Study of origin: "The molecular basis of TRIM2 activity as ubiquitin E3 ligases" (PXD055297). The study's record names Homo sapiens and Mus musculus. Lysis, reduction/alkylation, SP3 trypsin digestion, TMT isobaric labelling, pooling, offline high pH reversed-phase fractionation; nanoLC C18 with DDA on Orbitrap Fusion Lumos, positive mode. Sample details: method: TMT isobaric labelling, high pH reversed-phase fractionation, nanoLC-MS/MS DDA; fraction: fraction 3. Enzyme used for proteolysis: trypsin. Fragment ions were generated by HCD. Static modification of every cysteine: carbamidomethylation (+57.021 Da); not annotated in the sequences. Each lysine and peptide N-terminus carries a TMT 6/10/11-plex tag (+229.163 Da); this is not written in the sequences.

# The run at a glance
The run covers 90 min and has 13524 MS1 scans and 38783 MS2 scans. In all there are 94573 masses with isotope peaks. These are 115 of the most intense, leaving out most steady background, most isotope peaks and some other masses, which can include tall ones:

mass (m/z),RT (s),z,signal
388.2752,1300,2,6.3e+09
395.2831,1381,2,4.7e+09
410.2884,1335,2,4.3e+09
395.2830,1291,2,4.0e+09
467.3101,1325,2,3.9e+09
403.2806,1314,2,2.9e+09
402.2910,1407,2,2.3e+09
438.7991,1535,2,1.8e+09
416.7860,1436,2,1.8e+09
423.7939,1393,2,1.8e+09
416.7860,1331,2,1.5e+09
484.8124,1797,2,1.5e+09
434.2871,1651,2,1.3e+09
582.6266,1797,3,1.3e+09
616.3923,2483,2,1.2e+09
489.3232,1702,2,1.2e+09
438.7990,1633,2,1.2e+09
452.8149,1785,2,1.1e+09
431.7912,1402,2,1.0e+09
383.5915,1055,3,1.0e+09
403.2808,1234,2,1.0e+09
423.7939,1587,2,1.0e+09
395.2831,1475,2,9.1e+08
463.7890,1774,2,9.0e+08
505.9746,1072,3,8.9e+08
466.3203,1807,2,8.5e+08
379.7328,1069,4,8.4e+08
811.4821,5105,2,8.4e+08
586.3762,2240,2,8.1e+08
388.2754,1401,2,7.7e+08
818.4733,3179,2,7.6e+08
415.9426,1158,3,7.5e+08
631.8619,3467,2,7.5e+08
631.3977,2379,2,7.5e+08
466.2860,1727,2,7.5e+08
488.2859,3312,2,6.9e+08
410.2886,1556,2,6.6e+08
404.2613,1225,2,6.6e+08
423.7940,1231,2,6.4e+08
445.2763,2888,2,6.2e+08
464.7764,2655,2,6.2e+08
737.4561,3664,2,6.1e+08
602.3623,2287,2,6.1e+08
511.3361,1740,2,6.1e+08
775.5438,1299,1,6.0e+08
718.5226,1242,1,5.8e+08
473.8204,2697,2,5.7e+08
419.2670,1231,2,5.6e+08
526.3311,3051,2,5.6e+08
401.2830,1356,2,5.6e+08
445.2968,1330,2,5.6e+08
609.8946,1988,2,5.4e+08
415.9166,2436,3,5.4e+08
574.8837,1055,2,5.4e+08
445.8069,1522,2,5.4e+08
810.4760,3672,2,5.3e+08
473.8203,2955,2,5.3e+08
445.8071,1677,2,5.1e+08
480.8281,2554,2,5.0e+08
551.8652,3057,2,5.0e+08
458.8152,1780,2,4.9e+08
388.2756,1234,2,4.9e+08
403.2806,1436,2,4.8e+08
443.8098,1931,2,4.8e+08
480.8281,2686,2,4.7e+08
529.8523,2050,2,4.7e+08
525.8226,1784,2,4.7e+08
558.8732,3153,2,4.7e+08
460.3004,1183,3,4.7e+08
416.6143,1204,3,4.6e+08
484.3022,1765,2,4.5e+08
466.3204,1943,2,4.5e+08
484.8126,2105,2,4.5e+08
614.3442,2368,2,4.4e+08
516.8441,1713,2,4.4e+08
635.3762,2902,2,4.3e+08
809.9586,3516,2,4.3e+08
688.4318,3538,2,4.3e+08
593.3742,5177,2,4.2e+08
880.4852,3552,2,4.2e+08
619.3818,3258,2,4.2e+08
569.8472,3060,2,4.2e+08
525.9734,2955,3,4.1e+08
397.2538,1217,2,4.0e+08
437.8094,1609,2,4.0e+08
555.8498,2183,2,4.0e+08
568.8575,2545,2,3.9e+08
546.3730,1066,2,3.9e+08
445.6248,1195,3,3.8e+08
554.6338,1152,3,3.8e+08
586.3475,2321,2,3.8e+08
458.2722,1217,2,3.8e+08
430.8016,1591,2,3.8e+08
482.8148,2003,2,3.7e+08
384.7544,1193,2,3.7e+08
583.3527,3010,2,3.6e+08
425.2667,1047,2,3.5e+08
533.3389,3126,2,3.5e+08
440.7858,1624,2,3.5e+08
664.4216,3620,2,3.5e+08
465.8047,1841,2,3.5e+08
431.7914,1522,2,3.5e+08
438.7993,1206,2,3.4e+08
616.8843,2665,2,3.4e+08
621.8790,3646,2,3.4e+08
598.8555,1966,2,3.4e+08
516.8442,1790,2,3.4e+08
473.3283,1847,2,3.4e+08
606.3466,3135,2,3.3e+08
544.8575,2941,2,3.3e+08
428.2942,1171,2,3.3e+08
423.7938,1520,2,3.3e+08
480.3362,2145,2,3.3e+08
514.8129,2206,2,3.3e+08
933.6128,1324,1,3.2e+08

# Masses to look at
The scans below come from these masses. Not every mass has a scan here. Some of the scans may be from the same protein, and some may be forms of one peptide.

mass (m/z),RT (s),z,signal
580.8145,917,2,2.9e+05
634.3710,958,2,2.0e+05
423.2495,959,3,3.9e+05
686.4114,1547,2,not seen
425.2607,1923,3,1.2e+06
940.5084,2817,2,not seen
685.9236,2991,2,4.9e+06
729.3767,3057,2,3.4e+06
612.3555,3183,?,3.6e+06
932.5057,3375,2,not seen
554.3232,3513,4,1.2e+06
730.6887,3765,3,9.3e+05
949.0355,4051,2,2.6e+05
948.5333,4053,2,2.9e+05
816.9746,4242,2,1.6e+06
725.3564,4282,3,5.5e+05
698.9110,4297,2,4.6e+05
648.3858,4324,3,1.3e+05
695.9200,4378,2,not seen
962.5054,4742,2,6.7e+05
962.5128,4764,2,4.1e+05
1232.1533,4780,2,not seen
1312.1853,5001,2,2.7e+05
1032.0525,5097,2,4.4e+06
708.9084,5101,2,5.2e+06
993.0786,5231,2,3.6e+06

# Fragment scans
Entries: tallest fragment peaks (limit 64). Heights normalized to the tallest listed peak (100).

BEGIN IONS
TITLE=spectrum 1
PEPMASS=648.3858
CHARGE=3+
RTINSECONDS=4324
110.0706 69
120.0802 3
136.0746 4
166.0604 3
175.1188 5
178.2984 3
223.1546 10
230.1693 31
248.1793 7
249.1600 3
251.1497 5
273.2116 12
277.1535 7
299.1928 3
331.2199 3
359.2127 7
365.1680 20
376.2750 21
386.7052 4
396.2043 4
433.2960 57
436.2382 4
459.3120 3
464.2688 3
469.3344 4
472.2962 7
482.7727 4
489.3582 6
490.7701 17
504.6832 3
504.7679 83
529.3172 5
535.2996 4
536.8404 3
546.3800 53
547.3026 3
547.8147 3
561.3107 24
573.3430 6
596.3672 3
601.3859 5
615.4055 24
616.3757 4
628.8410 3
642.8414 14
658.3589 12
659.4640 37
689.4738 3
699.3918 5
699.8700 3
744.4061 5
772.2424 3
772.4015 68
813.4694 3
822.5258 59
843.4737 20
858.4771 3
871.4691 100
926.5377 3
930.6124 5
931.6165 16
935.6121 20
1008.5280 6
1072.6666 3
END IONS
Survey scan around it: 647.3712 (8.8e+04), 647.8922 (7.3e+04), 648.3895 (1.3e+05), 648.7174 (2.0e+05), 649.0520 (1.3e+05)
Top hit: EIGENVHIYLIGK (secure, 99%)
Protein: Kelch repeat and BTB domain-containing protein 4 (Kbtbd4, Q8R179)
Interpreted peaks: y1 = 376.2750, y2 = 433.2960, y3 = 546.3800, y4 = 659.4640, y5 = 822.5258, y6 = 935.6121, y7 = 1072.6666, y7^2 = 536.8404, b1 = 359.2127, b2 = 472.2962, b3 = 529.3172, b4 = 658.3589, b5 = 772.4015, b6 = 871.4691, b7 = 1008.5280, b7^2 = 504.7679, b8^2 = 561.3107, b9^2 = 642.8414, a1 = 331.2199, a5 = 744.4061, a6 = 843.4737, int HI-CO = 223.1546, int IY-CO = 249.1600, int HI = 251.1497, int IY = 277.1535, H immonium = 110.0706, Y immonium = 136.0746, whole tag = 230.1693

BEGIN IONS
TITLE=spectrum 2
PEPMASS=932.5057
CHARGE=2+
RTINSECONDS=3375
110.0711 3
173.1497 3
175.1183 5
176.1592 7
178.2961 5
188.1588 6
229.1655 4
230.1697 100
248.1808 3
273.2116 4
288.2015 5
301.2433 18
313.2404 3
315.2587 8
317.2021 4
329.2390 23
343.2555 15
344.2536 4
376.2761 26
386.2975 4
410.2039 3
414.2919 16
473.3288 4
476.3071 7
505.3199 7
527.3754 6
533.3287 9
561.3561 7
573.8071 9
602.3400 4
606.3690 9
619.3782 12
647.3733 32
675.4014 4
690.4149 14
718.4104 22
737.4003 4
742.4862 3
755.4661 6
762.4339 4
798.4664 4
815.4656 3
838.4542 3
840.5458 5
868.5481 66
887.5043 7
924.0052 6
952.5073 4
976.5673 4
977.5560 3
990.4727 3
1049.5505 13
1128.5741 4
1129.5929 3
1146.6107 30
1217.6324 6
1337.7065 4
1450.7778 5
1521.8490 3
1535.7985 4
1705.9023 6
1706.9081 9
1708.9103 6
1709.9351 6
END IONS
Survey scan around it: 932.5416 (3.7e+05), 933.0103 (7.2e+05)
Top hit: VFGNAPPNTMTEK (secure, 99%)
Protein: WD repeat and FYVE domain-containing protein 3 (Wdfy3, Q6VNB8)
Interpreted peaks: y1 = 376.2761, y2 = 505.3199, y3 = 606.3690, y4 = 737.4003, y5 = 838.4542, y6 = 952.5073, y7 = 1049.5505, y8 = 1146.6107, y8^2 = 573.8071, y9 = 1217.6324, y12 = 1535.7985, b1 = 329.2390, b2 = 476.3071, b3 = 533.3287, b4 = 647.3733, b5 = 718.4104, b6 = 815.4656, y8-NH3 = 1129.5929, a1 = 301.2433, a4 = 619.3782, a5 = 690.4149, parent-NH3^2 = 924.0052, int PPNT = 410.2039, whole tag = 230.1697

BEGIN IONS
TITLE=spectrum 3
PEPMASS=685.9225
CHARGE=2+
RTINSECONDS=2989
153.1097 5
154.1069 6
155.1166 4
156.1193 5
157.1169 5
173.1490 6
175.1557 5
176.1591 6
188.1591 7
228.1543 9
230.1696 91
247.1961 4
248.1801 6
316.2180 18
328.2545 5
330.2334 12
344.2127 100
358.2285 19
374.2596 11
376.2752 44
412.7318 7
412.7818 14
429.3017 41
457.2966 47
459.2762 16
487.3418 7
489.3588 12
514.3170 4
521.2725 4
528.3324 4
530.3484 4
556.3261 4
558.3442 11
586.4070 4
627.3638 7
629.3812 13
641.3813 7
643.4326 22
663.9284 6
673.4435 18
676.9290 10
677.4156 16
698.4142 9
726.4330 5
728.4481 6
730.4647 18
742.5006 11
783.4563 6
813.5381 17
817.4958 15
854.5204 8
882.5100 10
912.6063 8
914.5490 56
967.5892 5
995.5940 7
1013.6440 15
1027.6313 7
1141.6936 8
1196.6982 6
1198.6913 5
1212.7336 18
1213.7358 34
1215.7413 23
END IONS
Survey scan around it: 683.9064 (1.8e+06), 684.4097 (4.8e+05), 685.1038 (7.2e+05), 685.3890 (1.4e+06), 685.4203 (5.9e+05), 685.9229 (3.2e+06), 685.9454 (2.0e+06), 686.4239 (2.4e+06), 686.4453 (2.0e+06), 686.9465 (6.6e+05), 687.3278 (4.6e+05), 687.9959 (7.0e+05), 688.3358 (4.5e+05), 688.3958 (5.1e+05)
Top hit: NLPSGPSLK (secure, 99%)
Protein: DNA-directed RNA polymerase I subunit RPA2 (Polr1b, P70700)
Interpreted peaks: y1 = 376.2752, y2 = 489.3588, y4 = 673.4435, y5 = 730.4647, y6 = 817.4958, y7 = 914.5490, y8 = 1027.6313, y8^2 = 514.3170, b1 = 344.2127, b2 = 457.2966, b4 = 641.3813, a1 = 316.2180, a2 = 429.3017, parent-NH3^2 = 677.4156, whole tag = 230.1696

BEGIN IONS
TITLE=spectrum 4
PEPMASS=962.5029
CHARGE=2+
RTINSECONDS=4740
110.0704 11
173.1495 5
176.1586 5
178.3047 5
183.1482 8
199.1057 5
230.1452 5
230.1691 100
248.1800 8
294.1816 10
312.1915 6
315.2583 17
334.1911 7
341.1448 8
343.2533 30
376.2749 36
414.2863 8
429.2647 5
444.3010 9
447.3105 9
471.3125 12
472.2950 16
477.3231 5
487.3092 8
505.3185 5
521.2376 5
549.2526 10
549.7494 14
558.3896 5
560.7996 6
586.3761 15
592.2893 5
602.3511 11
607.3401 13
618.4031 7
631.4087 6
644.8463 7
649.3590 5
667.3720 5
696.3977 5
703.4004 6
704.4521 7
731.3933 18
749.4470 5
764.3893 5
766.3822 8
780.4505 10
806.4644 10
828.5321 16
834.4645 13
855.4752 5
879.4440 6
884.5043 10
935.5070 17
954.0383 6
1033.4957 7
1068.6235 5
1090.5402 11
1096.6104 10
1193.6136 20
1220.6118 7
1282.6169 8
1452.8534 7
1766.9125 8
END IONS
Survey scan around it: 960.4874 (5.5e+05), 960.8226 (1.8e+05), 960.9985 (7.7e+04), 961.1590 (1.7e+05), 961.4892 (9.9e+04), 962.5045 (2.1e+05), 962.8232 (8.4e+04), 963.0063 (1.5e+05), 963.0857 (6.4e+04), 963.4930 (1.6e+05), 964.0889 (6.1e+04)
Top hit: IAGMEPFDNLCAK (secure, 99%)
Protein: Chloride channel CLIC-like protein 1 (Clcc1, Q99LI2)
Interpreted peaks: y1 = 376.2749, y2 = 447.3105, y3 = 607.3401, y5 = 834.4645, y8 = 1193.6136, b1 = 343.2533, b2 = 414.2863, b3 = 471.3125, b4 = 602.3511, b5 = 731.3933, b8 = 1090.5402, y4-NH3 = 703.4004, a1 = 315.2583, whole tag = 230.1691

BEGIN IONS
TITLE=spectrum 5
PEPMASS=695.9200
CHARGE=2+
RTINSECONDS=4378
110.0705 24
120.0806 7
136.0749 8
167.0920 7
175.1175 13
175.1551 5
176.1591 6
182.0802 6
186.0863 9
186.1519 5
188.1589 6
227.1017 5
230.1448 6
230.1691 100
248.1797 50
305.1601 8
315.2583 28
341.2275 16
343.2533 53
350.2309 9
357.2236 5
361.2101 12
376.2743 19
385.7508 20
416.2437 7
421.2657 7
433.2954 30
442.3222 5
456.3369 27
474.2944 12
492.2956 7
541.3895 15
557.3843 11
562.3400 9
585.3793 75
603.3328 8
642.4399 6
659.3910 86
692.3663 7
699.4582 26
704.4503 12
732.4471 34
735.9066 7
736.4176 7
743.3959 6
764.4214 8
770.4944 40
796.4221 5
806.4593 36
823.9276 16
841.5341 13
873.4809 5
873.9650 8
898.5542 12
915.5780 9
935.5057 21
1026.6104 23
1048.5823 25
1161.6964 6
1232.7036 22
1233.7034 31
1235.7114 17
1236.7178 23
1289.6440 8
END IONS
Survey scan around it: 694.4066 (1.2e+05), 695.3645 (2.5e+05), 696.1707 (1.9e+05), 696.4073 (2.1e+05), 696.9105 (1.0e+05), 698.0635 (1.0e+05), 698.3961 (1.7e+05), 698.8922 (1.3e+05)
Top hit: LLEFPEGK (secure, 99%)
Protein: Calcium-independent phospholipase A2-gamma (Pnpla8, Q8K1N1)
Interpreted peaks: y1 = 376.2743, y2 = 433.2954, y3 = 562.3400, y4 = 659.3910, y5 = 806.4593, y6 = 935.5057, y7 = 1048.5823, b1 = 343.2533, b2 = 456.3369, b3 = 585.3793, b4 = 732.4471, a1 = 315.2583, a3 = 557.3843, a4 = 704.4503, F immonium = 120.0806, whole tag = 230.1691

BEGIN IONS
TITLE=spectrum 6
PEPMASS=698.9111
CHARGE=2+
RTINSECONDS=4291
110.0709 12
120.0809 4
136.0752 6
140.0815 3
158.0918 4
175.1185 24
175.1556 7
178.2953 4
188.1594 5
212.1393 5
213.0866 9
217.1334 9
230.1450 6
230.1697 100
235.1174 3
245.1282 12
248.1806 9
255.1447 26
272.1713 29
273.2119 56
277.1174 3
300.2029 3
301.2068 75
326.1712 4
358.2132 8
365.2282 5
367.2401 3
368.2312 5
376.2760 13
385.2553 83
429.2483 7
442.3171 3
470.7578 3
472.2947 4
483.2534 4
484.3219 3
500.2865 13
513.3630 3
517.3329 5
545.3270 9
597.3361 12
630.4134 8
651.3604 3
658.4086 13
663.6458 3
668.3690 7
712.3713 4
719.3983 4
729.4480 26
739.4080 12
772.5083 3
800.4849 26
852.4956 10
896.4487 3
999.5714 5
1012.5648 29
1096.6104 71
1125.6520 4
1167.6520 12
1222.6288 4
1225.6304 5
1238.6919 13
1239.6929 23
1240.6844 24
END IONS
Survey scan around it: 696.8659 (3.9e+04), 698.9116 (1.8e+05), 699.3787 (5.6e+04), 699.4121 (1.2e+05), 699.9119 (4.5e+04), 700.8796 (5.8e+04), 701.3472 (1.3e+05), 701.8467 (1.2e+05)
Top hit: APFLAAPDIPR (secure, 99%)
Protein: Adhesion G-protein coupled receptor G1 (Adgrg1, Q8K209)
Interpreted peaks: y1 = 175.1185, y2 = 272.1713, y3 = 385.2553, y4 = 500.2865, y5 = 597.3361, y6 = 668.3690, y7 = 739.4080, y8 = 852.4956, y10 = 1096.6104, b1 = 301.2068, b3 = 545.3270, b4 = 658.4086, b5 = 729.4480, b6 = 800.4849, b8 = 1012.5648, b9 = 1125.6520, y1-NH3 = 158.0918, y2-NH3 = 255.1447, y3-NH3 = 368.2312, y4-NH3 = 483.2534, a1 = 273.2119, a3 = 517.3329, a4 = 630.4134, int PD = 213.0866, int PF-CO = 217.1334, int PF = 245.1282, int PDI = 326.1712, int PFL = 358.2132, int PFLA = 429.2483, F immonium = 120.0809, whole tag = 230.1697

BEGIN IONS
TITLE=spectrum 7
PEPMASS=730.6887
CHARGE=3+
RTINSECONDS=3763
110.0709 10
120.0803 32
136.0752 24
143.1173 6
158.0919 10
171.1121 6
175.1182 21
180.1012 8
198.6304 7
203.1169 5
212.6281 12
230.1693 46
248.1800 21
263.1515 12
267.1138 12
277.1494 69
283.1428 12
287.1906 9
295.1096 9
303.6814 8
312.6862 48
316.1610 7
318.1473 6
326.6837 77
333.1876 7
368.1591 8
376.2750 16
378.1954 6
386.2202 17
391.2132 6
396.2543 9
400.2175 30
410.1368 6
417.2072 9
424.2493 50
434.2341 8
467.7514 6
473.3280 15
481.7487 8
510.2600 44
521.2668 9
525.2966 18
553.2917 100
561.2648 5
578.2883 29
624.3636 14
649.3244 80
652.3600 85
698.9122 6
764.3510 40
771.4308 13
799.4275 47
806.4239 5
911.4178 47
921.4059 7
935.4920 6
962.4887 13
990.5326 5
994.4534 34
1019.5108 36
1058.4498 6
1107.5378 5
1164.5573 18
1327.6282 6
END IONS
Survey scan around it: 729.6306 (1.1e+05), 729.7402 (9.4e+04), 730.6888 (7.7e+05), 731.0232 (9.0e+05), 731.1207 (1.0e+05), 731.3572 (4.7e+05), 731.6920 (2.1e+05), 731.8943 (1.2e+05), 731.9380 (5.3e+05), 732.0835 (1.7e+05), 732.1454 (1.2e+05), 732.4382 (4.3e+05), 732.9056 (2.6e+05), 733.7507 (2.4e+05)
Top hit: GHEVFYGIM[+15.9949]FDAGSTGTR (secure, 99%)
Protein: Ectonucleoside triphosphate diphosphohydrolase 6 (Entpd6, Q3U0P5)
Interpreted peaks: y1 = 175.1182, y3 = 333.1876, y4 = 434.2341, y5 = 521.2668, y6 = 578.2883, y7 = 649.3244, y8 = 764.3510, y9 = 911.4178, y10 = 1058.4498, b1 = 287.1906, b2 = 424.2493, b2^2 = 212.6281, b3 = 553.2917, b3^2 = 277.1494, b4 = 652.3600, b4^2 = 326.6837, b5 = 799.4275, b5^2 = 400.2175, b6 = 962.4887, b6^2 = 481.7487, b7 = 1019.5108, b7^2 = 510.2600, y1-NH3 = 158.0919, y3-NH3 = 316.1610, y4-NH3 = 417.2072, y6-NH3 = 561.2648, y10-CH4SO = 994.4534, y11-CH4SO = 1107.5378, y12-CH4SO = 1164.5573, y13-CH4SO = 1327.6282, b5-H2O^2 = 391.2132, a2 = 396.2543, a3 = 525.2966, a4 = 624.3636, a5 = 771.4308, int GI-CO = 143.1173, int GI = 171.1121, int M[+15.9949]F-CO = 267.1138, int M[+15.9949]F = 295.1096, int GIM[+15.9949] = 318.1473, int FYG = 368.1591, int M[+15.9949]FD = 410.1368, H immonium = 110.0709, F immonium = 120.0803, Y immonium = 136.0752, whole tag = 230.1693

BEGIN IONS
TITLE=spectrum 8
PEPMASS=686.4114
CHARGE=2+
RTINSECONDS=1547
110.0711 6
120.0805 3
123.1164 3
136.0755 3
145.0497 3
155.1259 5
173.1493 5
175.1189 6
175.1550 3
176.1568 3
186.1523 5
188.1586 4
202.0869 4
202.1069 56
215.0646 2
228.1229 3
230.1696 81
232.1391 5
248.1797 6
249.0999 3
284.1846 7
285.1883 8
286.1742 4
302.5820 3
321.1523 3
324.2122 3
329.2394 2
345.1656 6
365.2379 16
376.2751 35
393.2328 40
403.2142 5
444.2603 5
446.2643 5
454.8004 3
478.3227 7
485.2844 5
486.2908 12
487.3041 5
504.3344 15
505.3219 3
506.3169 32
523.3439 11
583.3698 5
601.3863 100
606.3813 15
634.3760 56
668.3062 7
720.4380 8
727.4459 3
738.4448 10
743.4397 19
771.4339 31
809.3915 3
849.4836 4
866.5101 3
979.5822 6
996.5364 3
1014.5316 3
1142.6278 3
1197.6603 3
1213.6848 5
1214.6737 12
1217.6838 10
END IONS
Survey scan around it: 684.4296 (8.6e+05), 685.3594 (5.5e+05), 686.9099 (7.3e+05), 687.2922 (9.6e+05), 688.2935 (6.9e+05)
Top hit: YLQHPQK (secure, 99%)
Protein: Adhesion G-protein coupled receptor G1 (Adgrg1, Q8K209)
Interpreted peaks: y1 = 376.2751, y2 = 504.3344, y3 = 601.3863, y4 = 738.4448, y5 = 866.5101, y6 = 979.5822, b1 = 393.2328, b2 = 506.3169, b3 = 634.3760, b4 = 771.4339, b6 = 996.5364, y2-NH3 = 487.3041, y4-H2O = 720.4380, y5-NH3 = 849.4836, a1 = 365.2379, a2 = 478.3227, a3 = 606.3813, a4 = 743.4397, H immonium = 110.0711, Y immonium = 136.0755, whole tag = 230.1696

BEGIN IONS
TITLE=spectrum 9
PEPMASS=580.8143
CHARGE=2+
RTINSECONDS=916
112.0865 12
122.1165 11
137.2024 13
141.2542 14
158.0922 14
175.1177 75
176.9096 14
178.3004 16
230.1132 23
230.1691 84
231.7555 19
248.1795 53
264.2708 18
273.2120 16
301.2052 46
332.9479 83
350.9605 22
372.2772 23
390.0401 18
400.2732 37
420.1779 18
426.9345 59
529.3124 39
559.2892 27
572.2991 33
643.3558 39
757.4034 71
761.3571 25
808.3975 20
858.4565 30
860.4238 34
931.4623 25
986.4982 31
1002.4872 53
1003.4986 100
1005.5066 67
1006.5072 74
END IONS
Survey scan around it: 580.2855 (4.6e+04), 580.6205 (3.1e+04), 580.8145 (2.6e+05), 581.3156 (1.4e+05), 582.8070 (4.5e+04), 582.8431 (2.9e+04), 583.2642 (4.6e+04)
Top hit: AVENNTQR (secure, 99%)
Protein: Phospholipid phosphatase-related protein type 1 (Plppr1, Q8BFZ2)
Interpreted peaks: y1 = 175.1177, y6 = 761.3571, y7 = 860.4238, b1 = 301.2052, b2 = 400.2732, b3 = 529.3124, b4 = 643.3558, b5 = 757.4034, b6 = 858.4565, b7 = 986.4982, y1-NH3 = 158.0922, a1 = 273.2120, a2 = 372.2772, parent-NH3^2 = 572.2991, R-NH3 immonium = 112.0865, whole tag = 230.1691

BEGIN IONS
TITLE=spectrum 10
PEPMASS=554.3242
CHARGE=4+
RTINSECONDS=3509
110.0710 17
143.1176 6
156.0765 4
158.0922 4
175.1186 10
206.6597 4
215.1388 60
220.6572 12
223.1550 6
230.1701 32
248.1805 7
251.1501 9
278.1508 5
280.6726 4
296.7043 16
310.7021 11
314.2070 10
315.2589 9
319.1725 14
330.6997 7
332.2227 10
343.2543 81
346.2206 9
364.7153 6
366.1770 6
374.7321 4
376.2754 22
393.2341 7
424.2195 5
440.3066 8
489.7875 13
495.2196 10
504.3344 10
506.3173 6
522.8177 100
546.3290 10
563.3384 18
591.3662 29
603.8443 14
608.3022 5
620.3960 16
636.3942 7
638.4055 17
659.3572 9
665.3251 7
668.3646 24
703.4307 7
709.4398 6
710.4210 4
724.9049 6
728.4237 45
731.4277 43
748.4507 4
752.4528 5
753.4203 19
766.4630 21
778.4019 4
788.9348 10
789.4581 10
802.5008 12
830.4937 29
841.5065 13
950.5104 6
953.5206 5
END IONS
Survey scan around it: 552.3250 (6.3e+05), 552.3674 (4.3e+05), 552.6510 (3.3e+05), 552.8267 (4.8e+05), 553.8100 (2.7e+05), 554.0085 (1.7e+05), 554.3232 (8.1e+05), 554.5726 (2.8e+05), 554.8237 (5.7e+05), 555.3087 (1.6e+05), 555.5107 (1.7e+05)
Top hit: LPPTAGLEDLHIHSQK (secure, 99%)
Protein: Adhesion G-protein coupled receptor G1 (Adgrg1, Q8K209)
Interpreted peaks: y1 = 376.2754, y2 = 504.3344, y3 = 591.3662, y4 = 728.4237, y4^2 = 364.7153, y5 = 841.5065, y6^2 = 489.7875, y7^2 = 546.3290, y8^2 = 603.8443, y9^2 = 668.3646, y10^2 = 724.9049, y11^2 = 753.4203, y12^2 = 788.9348, b1 = 343.2543, b2 = 440.3066, b4 = 638.4055, b5 = 709.4398, b6 = 766.4630, y4-H2O = 710.4210, y9-H2O^2 = 659.3572, b4-H2O = 620.3960, b6-H2O = 748.4507, a1 = 315.2589, int LH-CO = 223.1550, int LH = 251.1501, int DLH = 366.1770, int PPTAG = 424.2195, int EDLH = 495.2196, H immonium = 110.0710, whole tag = 230.1701

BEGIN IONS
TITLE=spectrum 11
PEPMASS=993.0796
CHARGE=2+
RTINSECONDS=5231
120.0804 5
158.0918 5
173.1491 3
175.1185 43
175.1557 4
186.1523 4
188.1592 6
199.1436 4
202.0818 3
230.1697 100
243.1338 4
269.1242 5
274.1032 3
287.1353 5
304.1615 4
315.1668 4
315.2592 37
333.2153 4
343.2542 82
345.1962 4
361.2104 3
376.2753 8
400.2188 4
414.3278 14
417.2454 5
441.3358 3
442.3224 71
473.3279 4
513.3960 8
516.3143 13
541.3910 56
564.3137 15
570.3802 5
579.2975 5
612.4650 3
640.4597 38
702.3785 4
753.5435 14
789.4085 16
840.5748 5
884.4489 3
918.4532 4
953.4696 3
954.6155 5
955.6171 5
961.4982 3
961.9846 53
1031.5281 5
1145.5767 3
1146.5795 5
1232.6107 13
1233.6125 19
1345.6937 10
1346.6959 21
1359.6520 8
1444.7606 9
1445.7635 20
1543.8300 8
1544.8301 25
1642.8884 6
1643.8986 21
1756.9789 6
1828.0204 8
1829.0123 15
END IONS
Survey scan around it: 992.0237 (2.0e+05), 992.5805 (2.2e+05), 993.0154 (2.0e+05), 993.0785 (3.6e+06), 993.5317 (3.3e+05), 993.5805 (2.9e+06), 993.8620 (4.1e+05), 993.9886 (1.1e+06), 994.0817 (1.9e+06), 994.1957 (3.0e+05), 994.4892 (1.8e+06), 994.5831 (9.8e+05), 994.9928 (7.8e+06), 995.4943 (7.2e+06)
Top hit: LVVVISNIESGEVLER (secure, 99%)
Protein: Mitotic spindle assembly checkpoint protein MAD2A (Mad2l1, Q9Z1B5)
Interpreted peaks: y1 = 175.1185, y2 = 304.1615, y3 = 417.2454, y4 = 516.3143, y6 = 702.3785, y7 = 789.4085, y8 = 918.4532, y9 = 1031.5281, y10 = 1145.5767, y11 = 1232.6107, y12 = 1345.6937, y13 = 1444.7606, y14 = 1543.8300, y15 = 1642.8884, b1 = 343.2542, b2 = 442.3224, b3 = 541.3910, b4 = 640.4597, b5 = 753.5435, b6 = 840.5748, b7 = 954.6155, y1-NH3 = 158.0918, y2-NH3 = 287.1353, y3-NH3 = 400.2188, a1 = 315.2592, a2 = 414.3278, a3 = 513.3960, a4 = 612.4650, int VV = 199.1436, int SN = 202.0818, int IE = 243.1338, int ESG = 274.1032, int ISN = 315.1668, whole tag = 230.1697, b7+i = 955.6171, y10+i = 1146.5795, y11+i = 1233.6125

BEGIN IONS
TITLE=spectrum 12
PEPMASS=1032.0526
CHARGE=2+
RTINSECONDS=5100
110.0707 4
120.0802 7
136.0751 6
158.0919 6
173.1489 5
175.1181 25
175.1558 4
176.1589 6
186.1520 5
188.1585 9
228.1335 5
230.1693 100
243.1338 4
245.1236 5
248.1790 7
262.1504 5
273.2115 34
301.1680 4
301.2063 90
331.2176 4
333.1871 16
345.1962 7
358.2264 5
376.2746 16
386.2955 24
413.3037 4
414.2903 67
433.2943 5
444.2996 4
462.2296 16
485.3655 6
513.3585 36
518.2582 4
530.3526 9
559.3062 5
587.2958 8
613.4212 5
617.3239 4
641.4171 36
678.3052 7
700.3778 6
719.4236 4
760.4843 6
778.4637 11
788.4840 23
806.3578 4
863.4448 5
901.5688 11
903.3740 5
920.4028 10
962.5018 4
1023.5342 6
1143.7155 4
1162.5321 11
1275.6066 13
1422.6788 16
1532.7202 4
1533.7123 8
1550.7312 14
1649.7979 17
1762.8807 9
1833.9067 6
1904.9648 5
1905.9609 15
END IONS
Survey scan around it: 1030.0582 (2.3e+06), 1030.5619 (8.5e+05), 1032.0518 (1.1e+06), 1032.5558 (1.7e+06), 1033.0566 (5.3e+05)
Top hit: AIVQFLEINQSEEASR (secure, 99%)
Protein: WD repeat and FYVE domain-containing protein 3 (Wdfy3, Q6VNB8)
Interpreted peaks: y1 = 175.1181, y2 = 262.1504, y3 = 333.1871, y4 = 462.2296, y6 = 678.3052, y7 = 806.3578, y8 = 920.4028, y10 = 1162.5321, y11 = 1275.6066, y12 = 1422.6788, y13 = 1550.7312, y14 = 1649.7979, y15 = 1762.8807, b1 = 301.2063, b2 = 414.2903, b3 = 513.3585, b4 = 641.4171, b5 = 788.4840, b6 = 901.5688, y1-NH3 = 158.0919, y2-NH3 = 245.1236, y8-NH3 = 903.3740, y13-H2O = 1532.7202, y13-NH3 = 1533.7123, a1 = 273.2115, a2 = 386.2955, a3 = 485.3655, a4 = 613.4212, a5 = 760.4843, parent-NH3^2 = 1023.5342, int VQ = 228.1335, int LE = 243.1338, int QFLE = 518.2582, F immonium = 120.0802, whole tag = 230.1693

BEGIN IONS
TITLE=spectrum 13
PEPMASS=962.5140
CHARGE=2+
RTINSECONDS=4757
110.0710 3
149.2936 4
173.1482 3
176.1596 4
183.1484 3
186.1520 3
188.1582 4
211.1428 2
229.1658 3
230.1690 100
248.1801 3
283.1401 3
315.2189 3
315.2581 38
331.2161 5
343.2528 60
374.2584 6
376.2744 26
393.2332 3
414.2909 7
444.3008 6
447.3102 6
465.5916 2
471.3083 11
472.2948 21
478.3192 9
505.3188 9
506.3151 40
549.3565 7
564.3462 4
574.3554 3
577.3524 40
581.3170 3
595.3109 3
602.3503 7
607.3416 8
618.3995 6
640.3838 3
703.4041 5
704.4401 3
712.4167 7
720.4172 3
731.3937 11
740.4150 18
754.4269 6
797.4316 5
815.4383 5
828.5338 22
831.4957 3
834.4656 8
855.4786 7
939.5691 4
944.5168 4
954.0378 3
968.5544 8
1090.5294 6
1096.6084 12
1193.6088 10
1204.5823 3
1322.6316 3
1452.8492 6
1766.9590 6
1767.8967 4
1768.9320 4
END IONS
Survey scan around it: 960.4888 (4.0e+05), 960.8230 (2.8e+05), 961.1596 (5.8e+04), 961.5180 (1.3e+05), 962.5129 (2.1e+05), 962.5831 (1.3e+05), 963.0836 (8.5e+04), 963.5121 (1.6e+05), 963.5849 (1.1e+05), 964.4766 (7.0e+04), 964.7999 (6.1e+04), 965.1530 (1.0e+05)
The same precursor as scan 4 and at about the same time. Shared peaks include that scan's b4, b5, b8, y1, y2, y3, y5 and y8.
Top hit: IAGMEPFDNLCAK (probable, 90%)
Protein: Chloride channel CLIC-like protein 1 (Clcc1, Q99LI2)
Interpreted peaks: y1 = 376.2744, y2 = 447.3102, y3 = 607.3416, y4 = 720.4172, y5 = 834.4656, y8 = 1193.6088, b1 = 343.2528, b2 = 414.2909, b3 = 471.3083, b4 = 602.3503, b5 = 731.3937, b8 = 1090.5294, b9 = 1204.5823, y4-NH3 = 703.4041, a1 = 315.2581, a4 = 574.3554, whole tag = 230.1690

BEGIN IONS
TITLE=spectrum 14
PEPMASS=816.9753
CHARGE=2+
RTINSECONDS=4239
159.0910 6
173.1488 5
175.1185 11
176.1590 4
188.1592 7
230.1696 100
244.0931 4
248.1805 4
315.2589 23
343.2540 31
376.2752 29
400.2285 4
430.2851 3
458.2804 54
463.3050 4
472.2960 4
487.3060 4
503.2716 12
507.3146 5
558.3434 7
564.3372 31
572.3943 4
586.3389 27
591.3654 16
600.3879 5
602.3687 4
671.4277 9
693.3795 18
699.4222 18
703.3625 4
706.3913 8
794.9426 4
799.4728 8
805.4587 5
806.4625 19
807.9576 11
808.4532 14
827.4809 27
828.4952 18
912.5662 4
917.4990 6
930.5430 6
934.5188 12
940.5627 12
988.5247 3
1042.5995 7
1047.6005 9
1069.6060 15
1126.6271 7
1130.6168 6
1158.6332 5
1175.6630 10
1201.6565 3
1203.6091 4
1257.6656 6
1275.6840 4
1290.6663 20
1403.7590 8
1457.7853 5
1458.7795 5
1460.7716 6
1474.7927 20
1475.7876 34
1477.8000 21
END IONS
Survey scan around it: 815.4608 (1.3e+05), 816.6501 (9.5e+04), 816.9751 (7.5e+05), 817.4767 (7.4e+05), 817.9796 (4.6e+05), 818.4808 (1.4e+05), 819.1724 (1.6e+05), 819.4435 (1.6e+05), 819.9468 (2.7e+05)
Top hit: LDQLQLEGMK (secure, 99%)
Protein: Calcium-independent phospholipase A2-gamma (Pnpla8, Q8K1N1)
Interpreted peaks: y1 = 376.2752, y2 = 507.3146, y3 = 564.3372, y4 = 693.3795, y5 = 806.4625, y6 = 934.5188, y7 = 1047.6005, y8 = 1175.6630, b1 = 343.2540, b2 = 458.2804, b3 = 586.3389, b4 = 699.4222, b5 = 827.4809, b6 = 940.5627, b7 = 1069.6060, b8 = 1126.6271, b9 = 1257.6656, y6-NH3 = 917.4990, y8-NH3 = 1158.6332, a1 = 315.2589, a2 = 430.2851, a3 = 558.3434, a4 = 671.4277, a6 = 912.5662, parent-NH3^2 = 808.4532, int DQ = 244.0931, whole tag = 230.1696

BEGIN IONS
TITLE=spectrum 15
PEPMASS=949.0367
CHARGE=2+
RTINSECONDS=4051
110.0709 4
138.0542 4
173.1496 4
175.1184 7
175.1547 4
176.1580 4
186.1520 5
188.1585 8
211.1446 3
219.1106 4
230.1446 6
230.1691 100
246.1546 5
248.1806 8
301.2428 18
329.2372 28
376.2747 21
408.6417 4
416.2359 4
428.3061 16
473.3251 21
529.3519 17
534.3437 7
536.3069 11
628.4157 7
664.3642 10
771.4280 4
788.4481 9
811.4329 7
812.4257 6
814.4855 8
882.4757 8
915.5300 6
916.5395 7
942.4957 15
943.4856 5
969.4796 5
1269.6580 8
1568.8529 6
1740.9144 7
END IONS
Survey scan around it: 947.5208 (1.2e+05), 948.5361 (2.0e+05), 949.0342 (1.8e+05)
Top hit: VVTVGETVAFQCK selected as M+1 (secure, 99%)
Protein: Leucine-rich repeats and immunoglobulin-like domains protein 1 (Lrig1, P70193)
Interpreted peaks: y1 = 376.2747, y2 = 536.3069, y3 = 664.3642, y4 = 811.4329, y5 = 882.4757, b1 = 329.2372, b2 = 428.3061, b3 = 529.3519, b4 = 628.4157, b6 = 814.4855, b7 = 915.5300, a1 = 301.2428, whole tag = 230.1691, b7+i = 916.5395

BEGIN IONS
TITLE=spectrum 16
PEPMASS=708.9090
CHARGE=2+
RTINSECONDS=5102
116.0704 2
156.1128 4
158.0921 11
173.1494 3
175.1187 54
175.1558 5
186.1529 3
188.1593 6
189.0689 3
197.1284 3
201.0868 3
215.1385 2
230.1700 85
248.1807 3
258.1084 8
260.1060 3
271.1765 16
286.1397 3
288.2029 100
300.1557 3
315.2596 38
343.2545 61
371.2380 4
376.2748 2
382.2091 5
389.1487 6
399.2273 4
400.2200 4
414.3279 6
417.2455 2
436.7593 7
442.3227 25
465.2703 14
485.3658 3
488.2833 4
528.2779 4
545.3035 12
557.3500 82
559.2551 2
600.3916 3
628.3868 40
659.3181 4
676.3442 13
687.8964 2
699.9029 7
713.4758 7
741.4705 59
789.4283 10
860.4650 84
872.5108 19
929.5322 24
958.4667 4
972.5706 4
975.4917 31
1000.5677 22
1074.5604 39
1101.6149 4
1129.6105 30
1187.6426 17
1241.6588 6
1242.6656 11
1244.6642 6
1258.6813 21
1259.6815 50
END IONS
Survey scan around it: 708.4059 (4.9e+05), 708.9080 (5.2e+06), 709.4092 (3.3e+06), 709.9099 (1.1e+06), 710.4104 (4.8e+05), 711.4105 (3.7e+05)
Top hit: LVDALMGAEIR (secure, 99%)
Protein: Protein deacetylase HDAC6 (Hdac6, Q9Z2V5)
Interpreted peaks: y1 = 175.1187, y2 = 288.2029, y3 = 417.2455, y4 = 488.2833, y5 = 545.3035, y6 = 676.3442, y7 = 789.4283, y8 = 860.4650, y9 = 975.4917, y10 = 1074.5604, b1 = 343.2545, b2 = 442.3227, b3 = 557.3500, b4 = 628.3868, b5 = 741.4705, b6 = 872.5108, b7 = 929.5322, b8 = 1000.5677, b9 = 1129.6105, y1-NH3 = 158.0921, y2-NH3 = 271.1765, y3-NH3 = 400.2200, y5-NH3 = 528.2779, y6-NH3 = 659.3181, y9-NH3 = 958.4667, a1 = 315.2596, a2 = 414.3279, a4 = 600.3916, a5 = 713.4758, a8 = 972.5706, a9 = 1101.6149, parent-H2O^2 = 699.9029, int MG = 189.0689, int AE = 201.0868, int GAE = 258.1084, int MGA = 260.1060, int VDA = 286.1397, int DAL = 300.1557, int MGAE = 389.1487, whole tag = 230.1700

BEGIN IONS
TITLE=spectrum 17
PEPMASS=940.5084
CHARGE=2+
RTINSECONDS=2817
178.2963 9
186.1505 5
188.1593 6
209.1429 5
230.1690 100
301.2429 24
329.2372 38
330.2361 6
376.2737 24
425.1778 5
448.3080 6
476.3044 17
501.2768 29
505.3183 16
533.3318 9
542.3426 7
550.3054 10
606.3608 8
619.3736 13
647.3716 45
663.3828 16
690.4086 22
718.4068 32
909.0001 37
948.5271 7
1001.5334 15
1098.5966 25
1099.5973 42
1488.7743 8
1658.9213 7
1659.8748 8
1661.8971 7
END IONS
Relative to scan 2, the neutral mass is about 16.01 Da heavier. Shared peaks include scan 2's b1, b2, b3, b4, b5, y1, y2 and y3.
Top hit: VFGNAPPNTM[+15.9949]TEK (probable, 90%)
Protein: WD repeat and FYVE domain-containing protein 3 (Wdfy3, Q6VNB8)
Interpreted peaks: y1 = 376.2737, y2 = 505.3183, y3 = 606.3608, b1 = 329.2372, b2 = 476.3044, b3 = 533.3318, b4 = 647.3716, b5 = 718.4068, y8-CH4SO = 1098.5966, a1 = 301.2429, a2 = 448.3080, a4 = 619.3736, a5 = 690.4086, whole tag = 230.1690

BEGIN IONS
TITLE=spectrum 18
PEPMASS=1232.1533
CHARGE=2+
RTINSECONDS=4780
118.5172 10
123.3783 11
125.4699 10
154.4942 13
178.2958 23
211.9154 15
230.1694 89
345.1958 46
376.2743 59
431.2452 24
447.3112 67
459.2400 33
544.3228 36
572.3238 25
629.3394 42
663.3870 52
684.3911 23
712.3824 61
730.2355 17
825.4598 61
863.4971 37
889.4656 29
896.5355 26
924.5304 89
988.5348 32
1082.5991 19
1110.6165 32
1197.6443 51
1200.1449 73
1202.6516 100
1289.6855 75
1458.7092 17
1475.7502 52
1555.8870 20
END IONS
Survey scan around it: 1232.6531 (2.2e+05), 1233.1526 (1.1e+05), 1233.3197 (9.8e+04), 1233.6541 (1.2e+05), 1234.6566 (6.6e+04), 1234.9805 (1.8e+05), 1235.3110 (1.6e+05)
Top hit: DNLGM[+15.9949]LVWSPNQSLSEAK (secure, 99%)
Protein: REST corepressor 1 (Rcor1, Q8CFE3)
Interpreted peaks: y1 = 376.2743, y2 = 447.3112, y4 = 663.3870, y6 = 863.4971, y9 = 1202.6516, y10 = 1289.6855, y11 = 1475.7502, b1 = 345.1958, b2 = 459.2400, b3 = 572.3238, b4 = 629.3394, b6 = 889.4656, b7 = 988.5348, b5-CH4SO = 712.3824, b6-CH4SO = 825.4598, b7-CH4SO = 924.5304, b8-CH4SO = 1110.6165, b9-CH4SO = 1197.6443, a2 = 431.2452, a3 = 544.3228, parent-CH4SO^2 = 1200.1449, whole tag = 230.1694

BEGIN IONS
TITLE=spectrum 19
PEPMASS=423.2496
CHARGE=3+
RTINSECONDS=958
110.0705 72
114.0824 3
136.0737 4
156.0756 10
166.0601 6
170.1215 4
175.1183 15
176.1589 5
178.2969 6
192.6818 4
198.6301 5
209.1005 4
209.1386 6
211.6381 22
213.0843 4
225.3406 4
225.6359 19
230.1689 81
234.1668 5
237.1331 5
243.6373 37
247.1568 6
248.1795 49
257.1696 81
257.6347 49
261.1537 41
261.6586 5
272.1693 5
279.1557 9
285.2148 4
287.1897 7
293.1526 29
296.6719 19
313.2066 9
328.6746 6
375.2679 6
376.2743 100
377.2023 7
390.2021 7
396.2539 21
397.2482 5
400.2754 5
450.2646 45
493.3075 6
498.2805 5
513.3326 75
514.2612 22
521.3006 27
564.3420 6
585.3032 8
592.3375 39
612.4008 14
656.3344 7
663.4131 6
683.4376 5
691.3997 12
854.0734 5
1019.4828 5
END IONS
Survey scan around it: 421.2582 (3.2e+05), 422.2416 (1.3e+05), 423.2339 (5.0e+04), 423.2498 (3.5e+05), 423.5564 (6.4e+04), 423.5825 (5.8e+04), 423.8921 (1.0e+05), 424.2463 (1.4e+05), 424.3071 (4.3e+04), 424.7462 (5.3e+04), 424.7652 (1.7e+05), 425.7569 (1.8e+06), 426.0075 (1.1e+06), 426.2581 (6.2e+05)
Top hit: M[+15.9949]HAAVHK (secure, 99%)
Protein: Kelch repeat and BTB domain-containing protein 4 (Kbtbd4, Q8R179)
Interpreted peaks: y1 = 376.2743, y2 = 513.3326, y2^2 = 257.1696, y3 = 612.4008, y4 = 683.4376, b1 = 377.2023, b2 = 514.2612, b2^2 = 257.6347, b3 = 585.3032, b3^2 = 293.1526, b4 = 656.3344, b4^2 = 328.6746, b2-CH4SO = 450.2646, b3-CH4SO = 521.3006, b4-CH4SO = 592.3375, int HA = 209.1005, int VH-CO = 209.1386, int VH = 237.1331, H immonium = 110.0705, whole tag = 230.1689

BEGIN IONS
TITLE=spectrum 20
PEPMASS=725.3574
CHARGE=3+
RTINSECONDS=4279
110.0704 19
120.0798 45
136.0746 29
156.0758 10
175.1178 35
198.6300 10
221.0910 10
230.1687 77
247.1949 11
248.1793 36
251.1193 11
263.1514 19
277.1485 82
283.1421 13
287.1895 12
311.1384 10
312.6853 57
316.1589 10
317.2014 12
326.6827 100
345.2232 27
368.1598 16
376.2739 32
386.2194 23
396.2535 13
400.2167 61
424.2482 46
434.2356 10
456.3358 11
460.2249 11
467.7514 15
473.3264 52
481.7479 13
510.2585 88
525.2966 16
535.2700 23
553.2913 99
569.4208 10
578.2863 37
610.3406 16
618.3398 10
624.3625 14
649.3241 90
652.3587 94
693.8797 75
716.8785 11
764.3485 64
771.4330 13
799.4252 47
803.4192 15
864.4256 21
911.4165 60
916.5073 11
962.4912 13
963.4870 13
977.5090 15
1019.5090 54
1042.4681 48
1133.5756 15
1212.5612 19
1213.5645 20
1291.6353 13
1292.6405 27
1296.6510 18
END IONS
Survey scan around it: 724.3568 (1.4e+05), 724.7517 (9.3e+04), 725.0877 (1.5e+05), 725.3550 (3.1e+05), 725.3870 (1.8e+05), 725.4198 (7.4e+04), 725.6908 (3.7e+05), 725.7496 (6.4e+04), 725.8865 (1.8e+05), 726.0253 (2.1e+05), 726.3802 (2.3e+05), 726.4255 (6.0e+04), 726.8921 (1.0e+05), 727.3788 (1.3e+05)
Relative to scan 7, this peptide measures about 15.99 Da lighter. Shared peaks include that scan's b7, b7^2, y1, y4, y6, y7, y8 and y9.
Top hit: GHEVFYGIMFDAGSTGTR (secure, 99%)
Protein: Ectonucleoside triphosphate diphosphohydrolase 6 (Entpd6, Q3U0P5)
Interpreted peaks: y1 = 175.1178, y4 = 434.2356, y6 = 578.2863, y7 = 649.3241, y8 = 764.3485, y9 = 911.4165, y12 = 1212.5612, b1 = 287.1895, b2 = 424.2482, b3 = 553.2913, b3^2 = 277.1485, b4 = 652.3587, b4^2 = 326.6827, b5 = 799.4252, b5^2 = 400.2167, b6 = 962.4912, b6^2 = 481.7479, b7 = 1019.5090, b7^2 = 510.2585, y3-NH3 = 316.1589, a2 = 396.2535, a3 = 525.2966, a4 = 624.3625, a5 = 771.4330, int YG = 221.0910, int FY-CO = 283.1421, int FY = 311.1384, int FYG = 368.1598, H immonium = 110.0704, F immonium = 120.0798, Y immonium = 136.0746, whole tag = 230.1687, b6+i = 963.4870, y12+i = 1213.5645

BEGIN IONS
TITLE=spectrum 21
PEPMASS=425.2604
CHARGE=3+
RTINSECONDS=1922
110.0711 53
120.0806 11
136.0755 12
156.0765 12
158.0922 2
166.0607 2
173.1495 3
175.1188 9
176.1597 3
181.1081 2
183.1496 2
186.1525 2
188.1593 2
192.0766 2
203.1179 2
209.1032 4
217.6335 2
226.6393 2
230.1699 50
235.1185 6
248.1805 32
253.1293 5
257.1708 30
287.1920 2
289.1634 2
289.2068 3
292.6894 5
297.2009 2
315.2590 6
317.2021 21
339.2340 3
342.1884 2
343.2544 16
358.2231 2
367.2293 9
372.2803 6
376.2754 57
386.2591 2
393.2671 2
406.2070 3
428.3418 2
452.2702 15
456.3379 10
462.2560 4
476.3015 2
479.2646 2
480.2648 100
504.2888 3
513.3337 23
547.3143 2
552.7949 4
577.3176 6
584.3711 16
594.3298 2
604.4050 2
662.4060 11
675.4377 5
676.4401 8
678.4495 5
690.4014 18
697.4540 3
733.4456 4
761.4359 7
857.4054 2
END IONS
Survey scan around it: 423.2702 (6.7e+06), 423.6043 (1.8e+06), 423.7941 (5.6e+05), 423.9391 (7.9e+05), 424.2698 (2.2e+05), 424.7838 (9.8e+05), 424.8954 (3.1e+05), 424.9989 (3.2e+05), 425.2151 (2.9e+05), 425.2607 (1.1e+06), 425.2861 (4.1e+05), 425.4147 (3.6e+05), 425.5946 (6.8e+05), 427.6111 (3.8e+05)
Top hit: SYPLAHK (secure, 99%)
Protein: Probable ATP-dependent RNA helicase DDX20 (Ddx20, Q9JJY4)
Interpreted peaks: y1 = 376.2754, y2 = 513.3337, y2^2 = 257.1708, y3 = 584.3711, y3^2 = 292.6894, y4 = 697.4540, b1 = 317.2021, b2 = 480.2648, b3 = 577.3176, b4 = 690.4014, b5 = 761.4359, b2-H2O = 462.2560, a1 = 289.2068, a2 = 452.2702, a4 = 662.4060, a5 = 733.4456, int AH-CO = 181.1081, int AH = 209.1032, H immonium = 110.0711, Y immonium = 136.0755, whole tag = 230.1699

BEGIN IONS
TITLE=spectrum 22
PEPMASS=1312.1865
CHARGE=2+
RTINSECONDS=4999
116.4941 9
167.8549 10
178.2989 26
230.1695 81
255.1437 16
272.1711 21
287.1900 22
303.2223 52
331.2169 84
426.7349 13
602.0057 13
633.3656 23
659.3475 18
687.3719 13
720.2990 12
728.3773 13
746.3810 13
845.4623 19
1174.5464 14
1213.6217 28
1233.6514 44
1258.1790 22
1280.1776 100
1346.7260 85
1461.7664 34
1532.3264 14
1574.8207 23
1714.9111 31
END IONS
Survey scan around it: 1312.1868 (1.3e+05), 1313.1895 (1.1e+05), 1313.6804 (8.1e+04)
Top hit: TPGSSSVGM[+15.9949]LDLGGGSTQITFLPR (probable, 90%)
Protein: Ectonucleoside triphosphate diphosphohydrolase 6 (Entpd6, Q3U0P5)
Interpreted peaks: y2 = 272.1711, y5 = 633.3656, y12 = 1233.6514, y13 = 1346.7260, y14 = 1461.7664, y15 = 1574.8207, b1 = 331.2169, b5 = 659.3475, b6 = 746.3810, b7 = 845.4623, y2-NH3 = 255.1437, y17-CH4SO = 1714.9111, b6-H2O = 728.3773, b11-CH4SO = 1213.6217, a1 = 303.2223, parent-CH4SO^2 = 1280.1776, whole tag = 230.1695

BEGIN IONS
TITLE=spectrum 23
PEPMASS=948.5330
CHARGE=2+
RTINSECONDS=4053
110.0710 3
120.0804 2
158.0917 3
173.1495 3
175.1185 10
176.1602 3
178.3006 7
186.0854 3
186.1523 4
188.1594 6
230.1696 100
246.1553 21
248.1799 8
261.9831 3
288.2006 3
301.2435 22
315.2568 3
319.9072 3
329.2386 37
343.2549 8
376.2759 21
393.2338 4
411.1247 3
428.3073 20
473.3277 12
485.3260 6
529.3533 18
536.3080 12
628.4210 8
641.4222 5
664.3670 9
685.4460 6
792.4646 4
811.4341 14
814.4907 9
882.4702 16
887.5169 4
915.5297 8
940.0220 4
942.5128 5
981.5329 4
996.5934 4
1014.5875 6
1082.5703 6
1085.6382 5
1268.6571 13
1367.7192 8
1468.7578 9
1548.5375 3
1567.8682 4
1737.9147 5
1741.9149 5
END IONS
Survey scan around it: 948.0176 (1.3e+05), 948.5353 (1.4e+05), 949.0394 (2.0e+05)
Top hit: VVTVGETVAFQCK (secure, 99%)
Protein: Leucine-rich repeats and immunoglobulin-like domains protein 1 (Lrig1, P70193)
Interpreted peaks: y1 = 376.2759, y2 = 536.3080, y3 = 664.3670, y4 = 811.4341, y5 = 882.4702, y6 = 981.5329, y7 = 1082.5703, y9 = 1268.6571, y10 = 1367.7192, y11 = 1468.7578, b1 = 329.2386, b2 = 428.3073, b3 = 529.3533, b4 = 628.4210, b5 = 685.4460, b6 = 814.4907, b7 = 915.5297, b8 = 1014.5875, b9 = 1085.6382, b8-H2O = 996.5934, a1 = 301.2435, parent-NH3^2 = 940.0220, F immonium = 120.0804, whole tag = 230.1696

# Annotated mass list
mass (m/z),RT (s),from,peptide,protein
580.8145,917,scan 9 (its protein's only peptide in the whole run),AVENNTQR,Plppr1 (rests on one peptide)
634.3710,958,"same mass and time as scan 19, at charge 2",M[+15.9949]HAAVHK,Kbtbd4
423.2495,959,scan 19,M[+15.9949]HAAVHK,Kbtbd4
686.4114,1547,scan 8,YLQHPQK,Adgrg1
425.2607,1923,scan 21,SYPLAHK,Ddx20
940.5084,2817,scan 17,VFGNAPPNTM[+15.9949]TEK,Wdfy3
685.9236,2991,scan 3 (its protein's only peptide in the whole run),NLPSGPSLK,Polr1b (rests on one peptide)
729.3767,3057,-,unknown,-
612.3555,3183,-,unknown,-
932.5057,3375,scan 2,VFGNAPPNTMTEK,Wdfy3
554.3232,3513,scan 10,LPPTAGLEDLHIHSQK,Adgrg1
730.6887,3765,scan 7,GHEVFYGIM[+15.9949]FDAGSTGTR,Entpd6
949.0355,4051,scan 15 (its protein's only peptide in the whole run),VVTVGETVAFQCK selected as M+1,Lrig1 (rests on one peptide)
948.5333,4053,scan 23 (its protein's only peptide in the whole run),VVTVGETVAFQCK,Lrig1 (rests on one peptide)
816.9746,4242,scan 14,LDQLQLEGMK,Pnpla8
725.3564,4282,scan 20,GHEVFYGIMFDAGSTGTR,Entpd6
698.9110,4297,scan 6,APFLAAPDIPR,Adgrg1
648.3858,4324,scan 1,EIGENVHIYLIGK,Kbtbd4
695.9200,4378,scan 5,LLEFPEGK,Pnpla8
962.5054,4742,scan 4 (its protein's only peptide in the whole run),IAGMEPFDNLCAK,Clcc1 (rests on one peptide)
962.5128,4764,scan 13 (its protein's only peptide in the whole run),IAGMEPFDNLCAK,Clcc1 (rests on one peptide)
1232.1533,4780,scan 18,DNLGM[+15.9949]LVWSPNQSLSEAK,Rcor1
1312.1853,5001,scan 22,TPGSSSVGM[+15.9949]LDLGGGSTQITFLPR,Entpd6
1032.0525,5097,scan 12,AIVQFLEINQSEEASR,Wdfy3
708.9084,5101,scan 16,LVDALMGAEIR,Hdac6
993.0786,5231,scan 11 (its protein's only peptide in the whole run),LVVVISNIESGEVLER,Mad2l1 (rests on one peptide)

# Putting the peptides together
- Scans 1 and 19: 2 peptides of Kelch repeat and BTB domain-containing protein 4 (Kbtbd4, Q8R179). These scans cover residues 249-261 and 439-445 of its 534 residues.
- Scans 2, 12 and 17: 2 peptides of WD repeat and FYVE domain-containing protein 3 (Wdfy3, Q6VNB8). These scans cover residues 61-73 and 107-122 of its 3508 residues.
- Scans 5 and 14: 2 peptides of Calcium-independent phospholipase A2-gamma (Pnpla8, Q8K1N1). These scans cover residues 384-391 and 721-730 of its 776 residues.
- Scans 6, 8 and 10: 3 peptides of Adhesion G-protein coupled receptor G1 (Adgrg1, Q8K209). These scans cover residues 69-79, 189-195 and 240-255 of its 687 residues.
- Scans 7, 20 and 22: 2 peptides of Ectonucleoside triphosphate diphosphohydrolase 6 (Entpd6, Q3U0P5). These scans cover residues 69-86 and 213-236 of its 455 residues.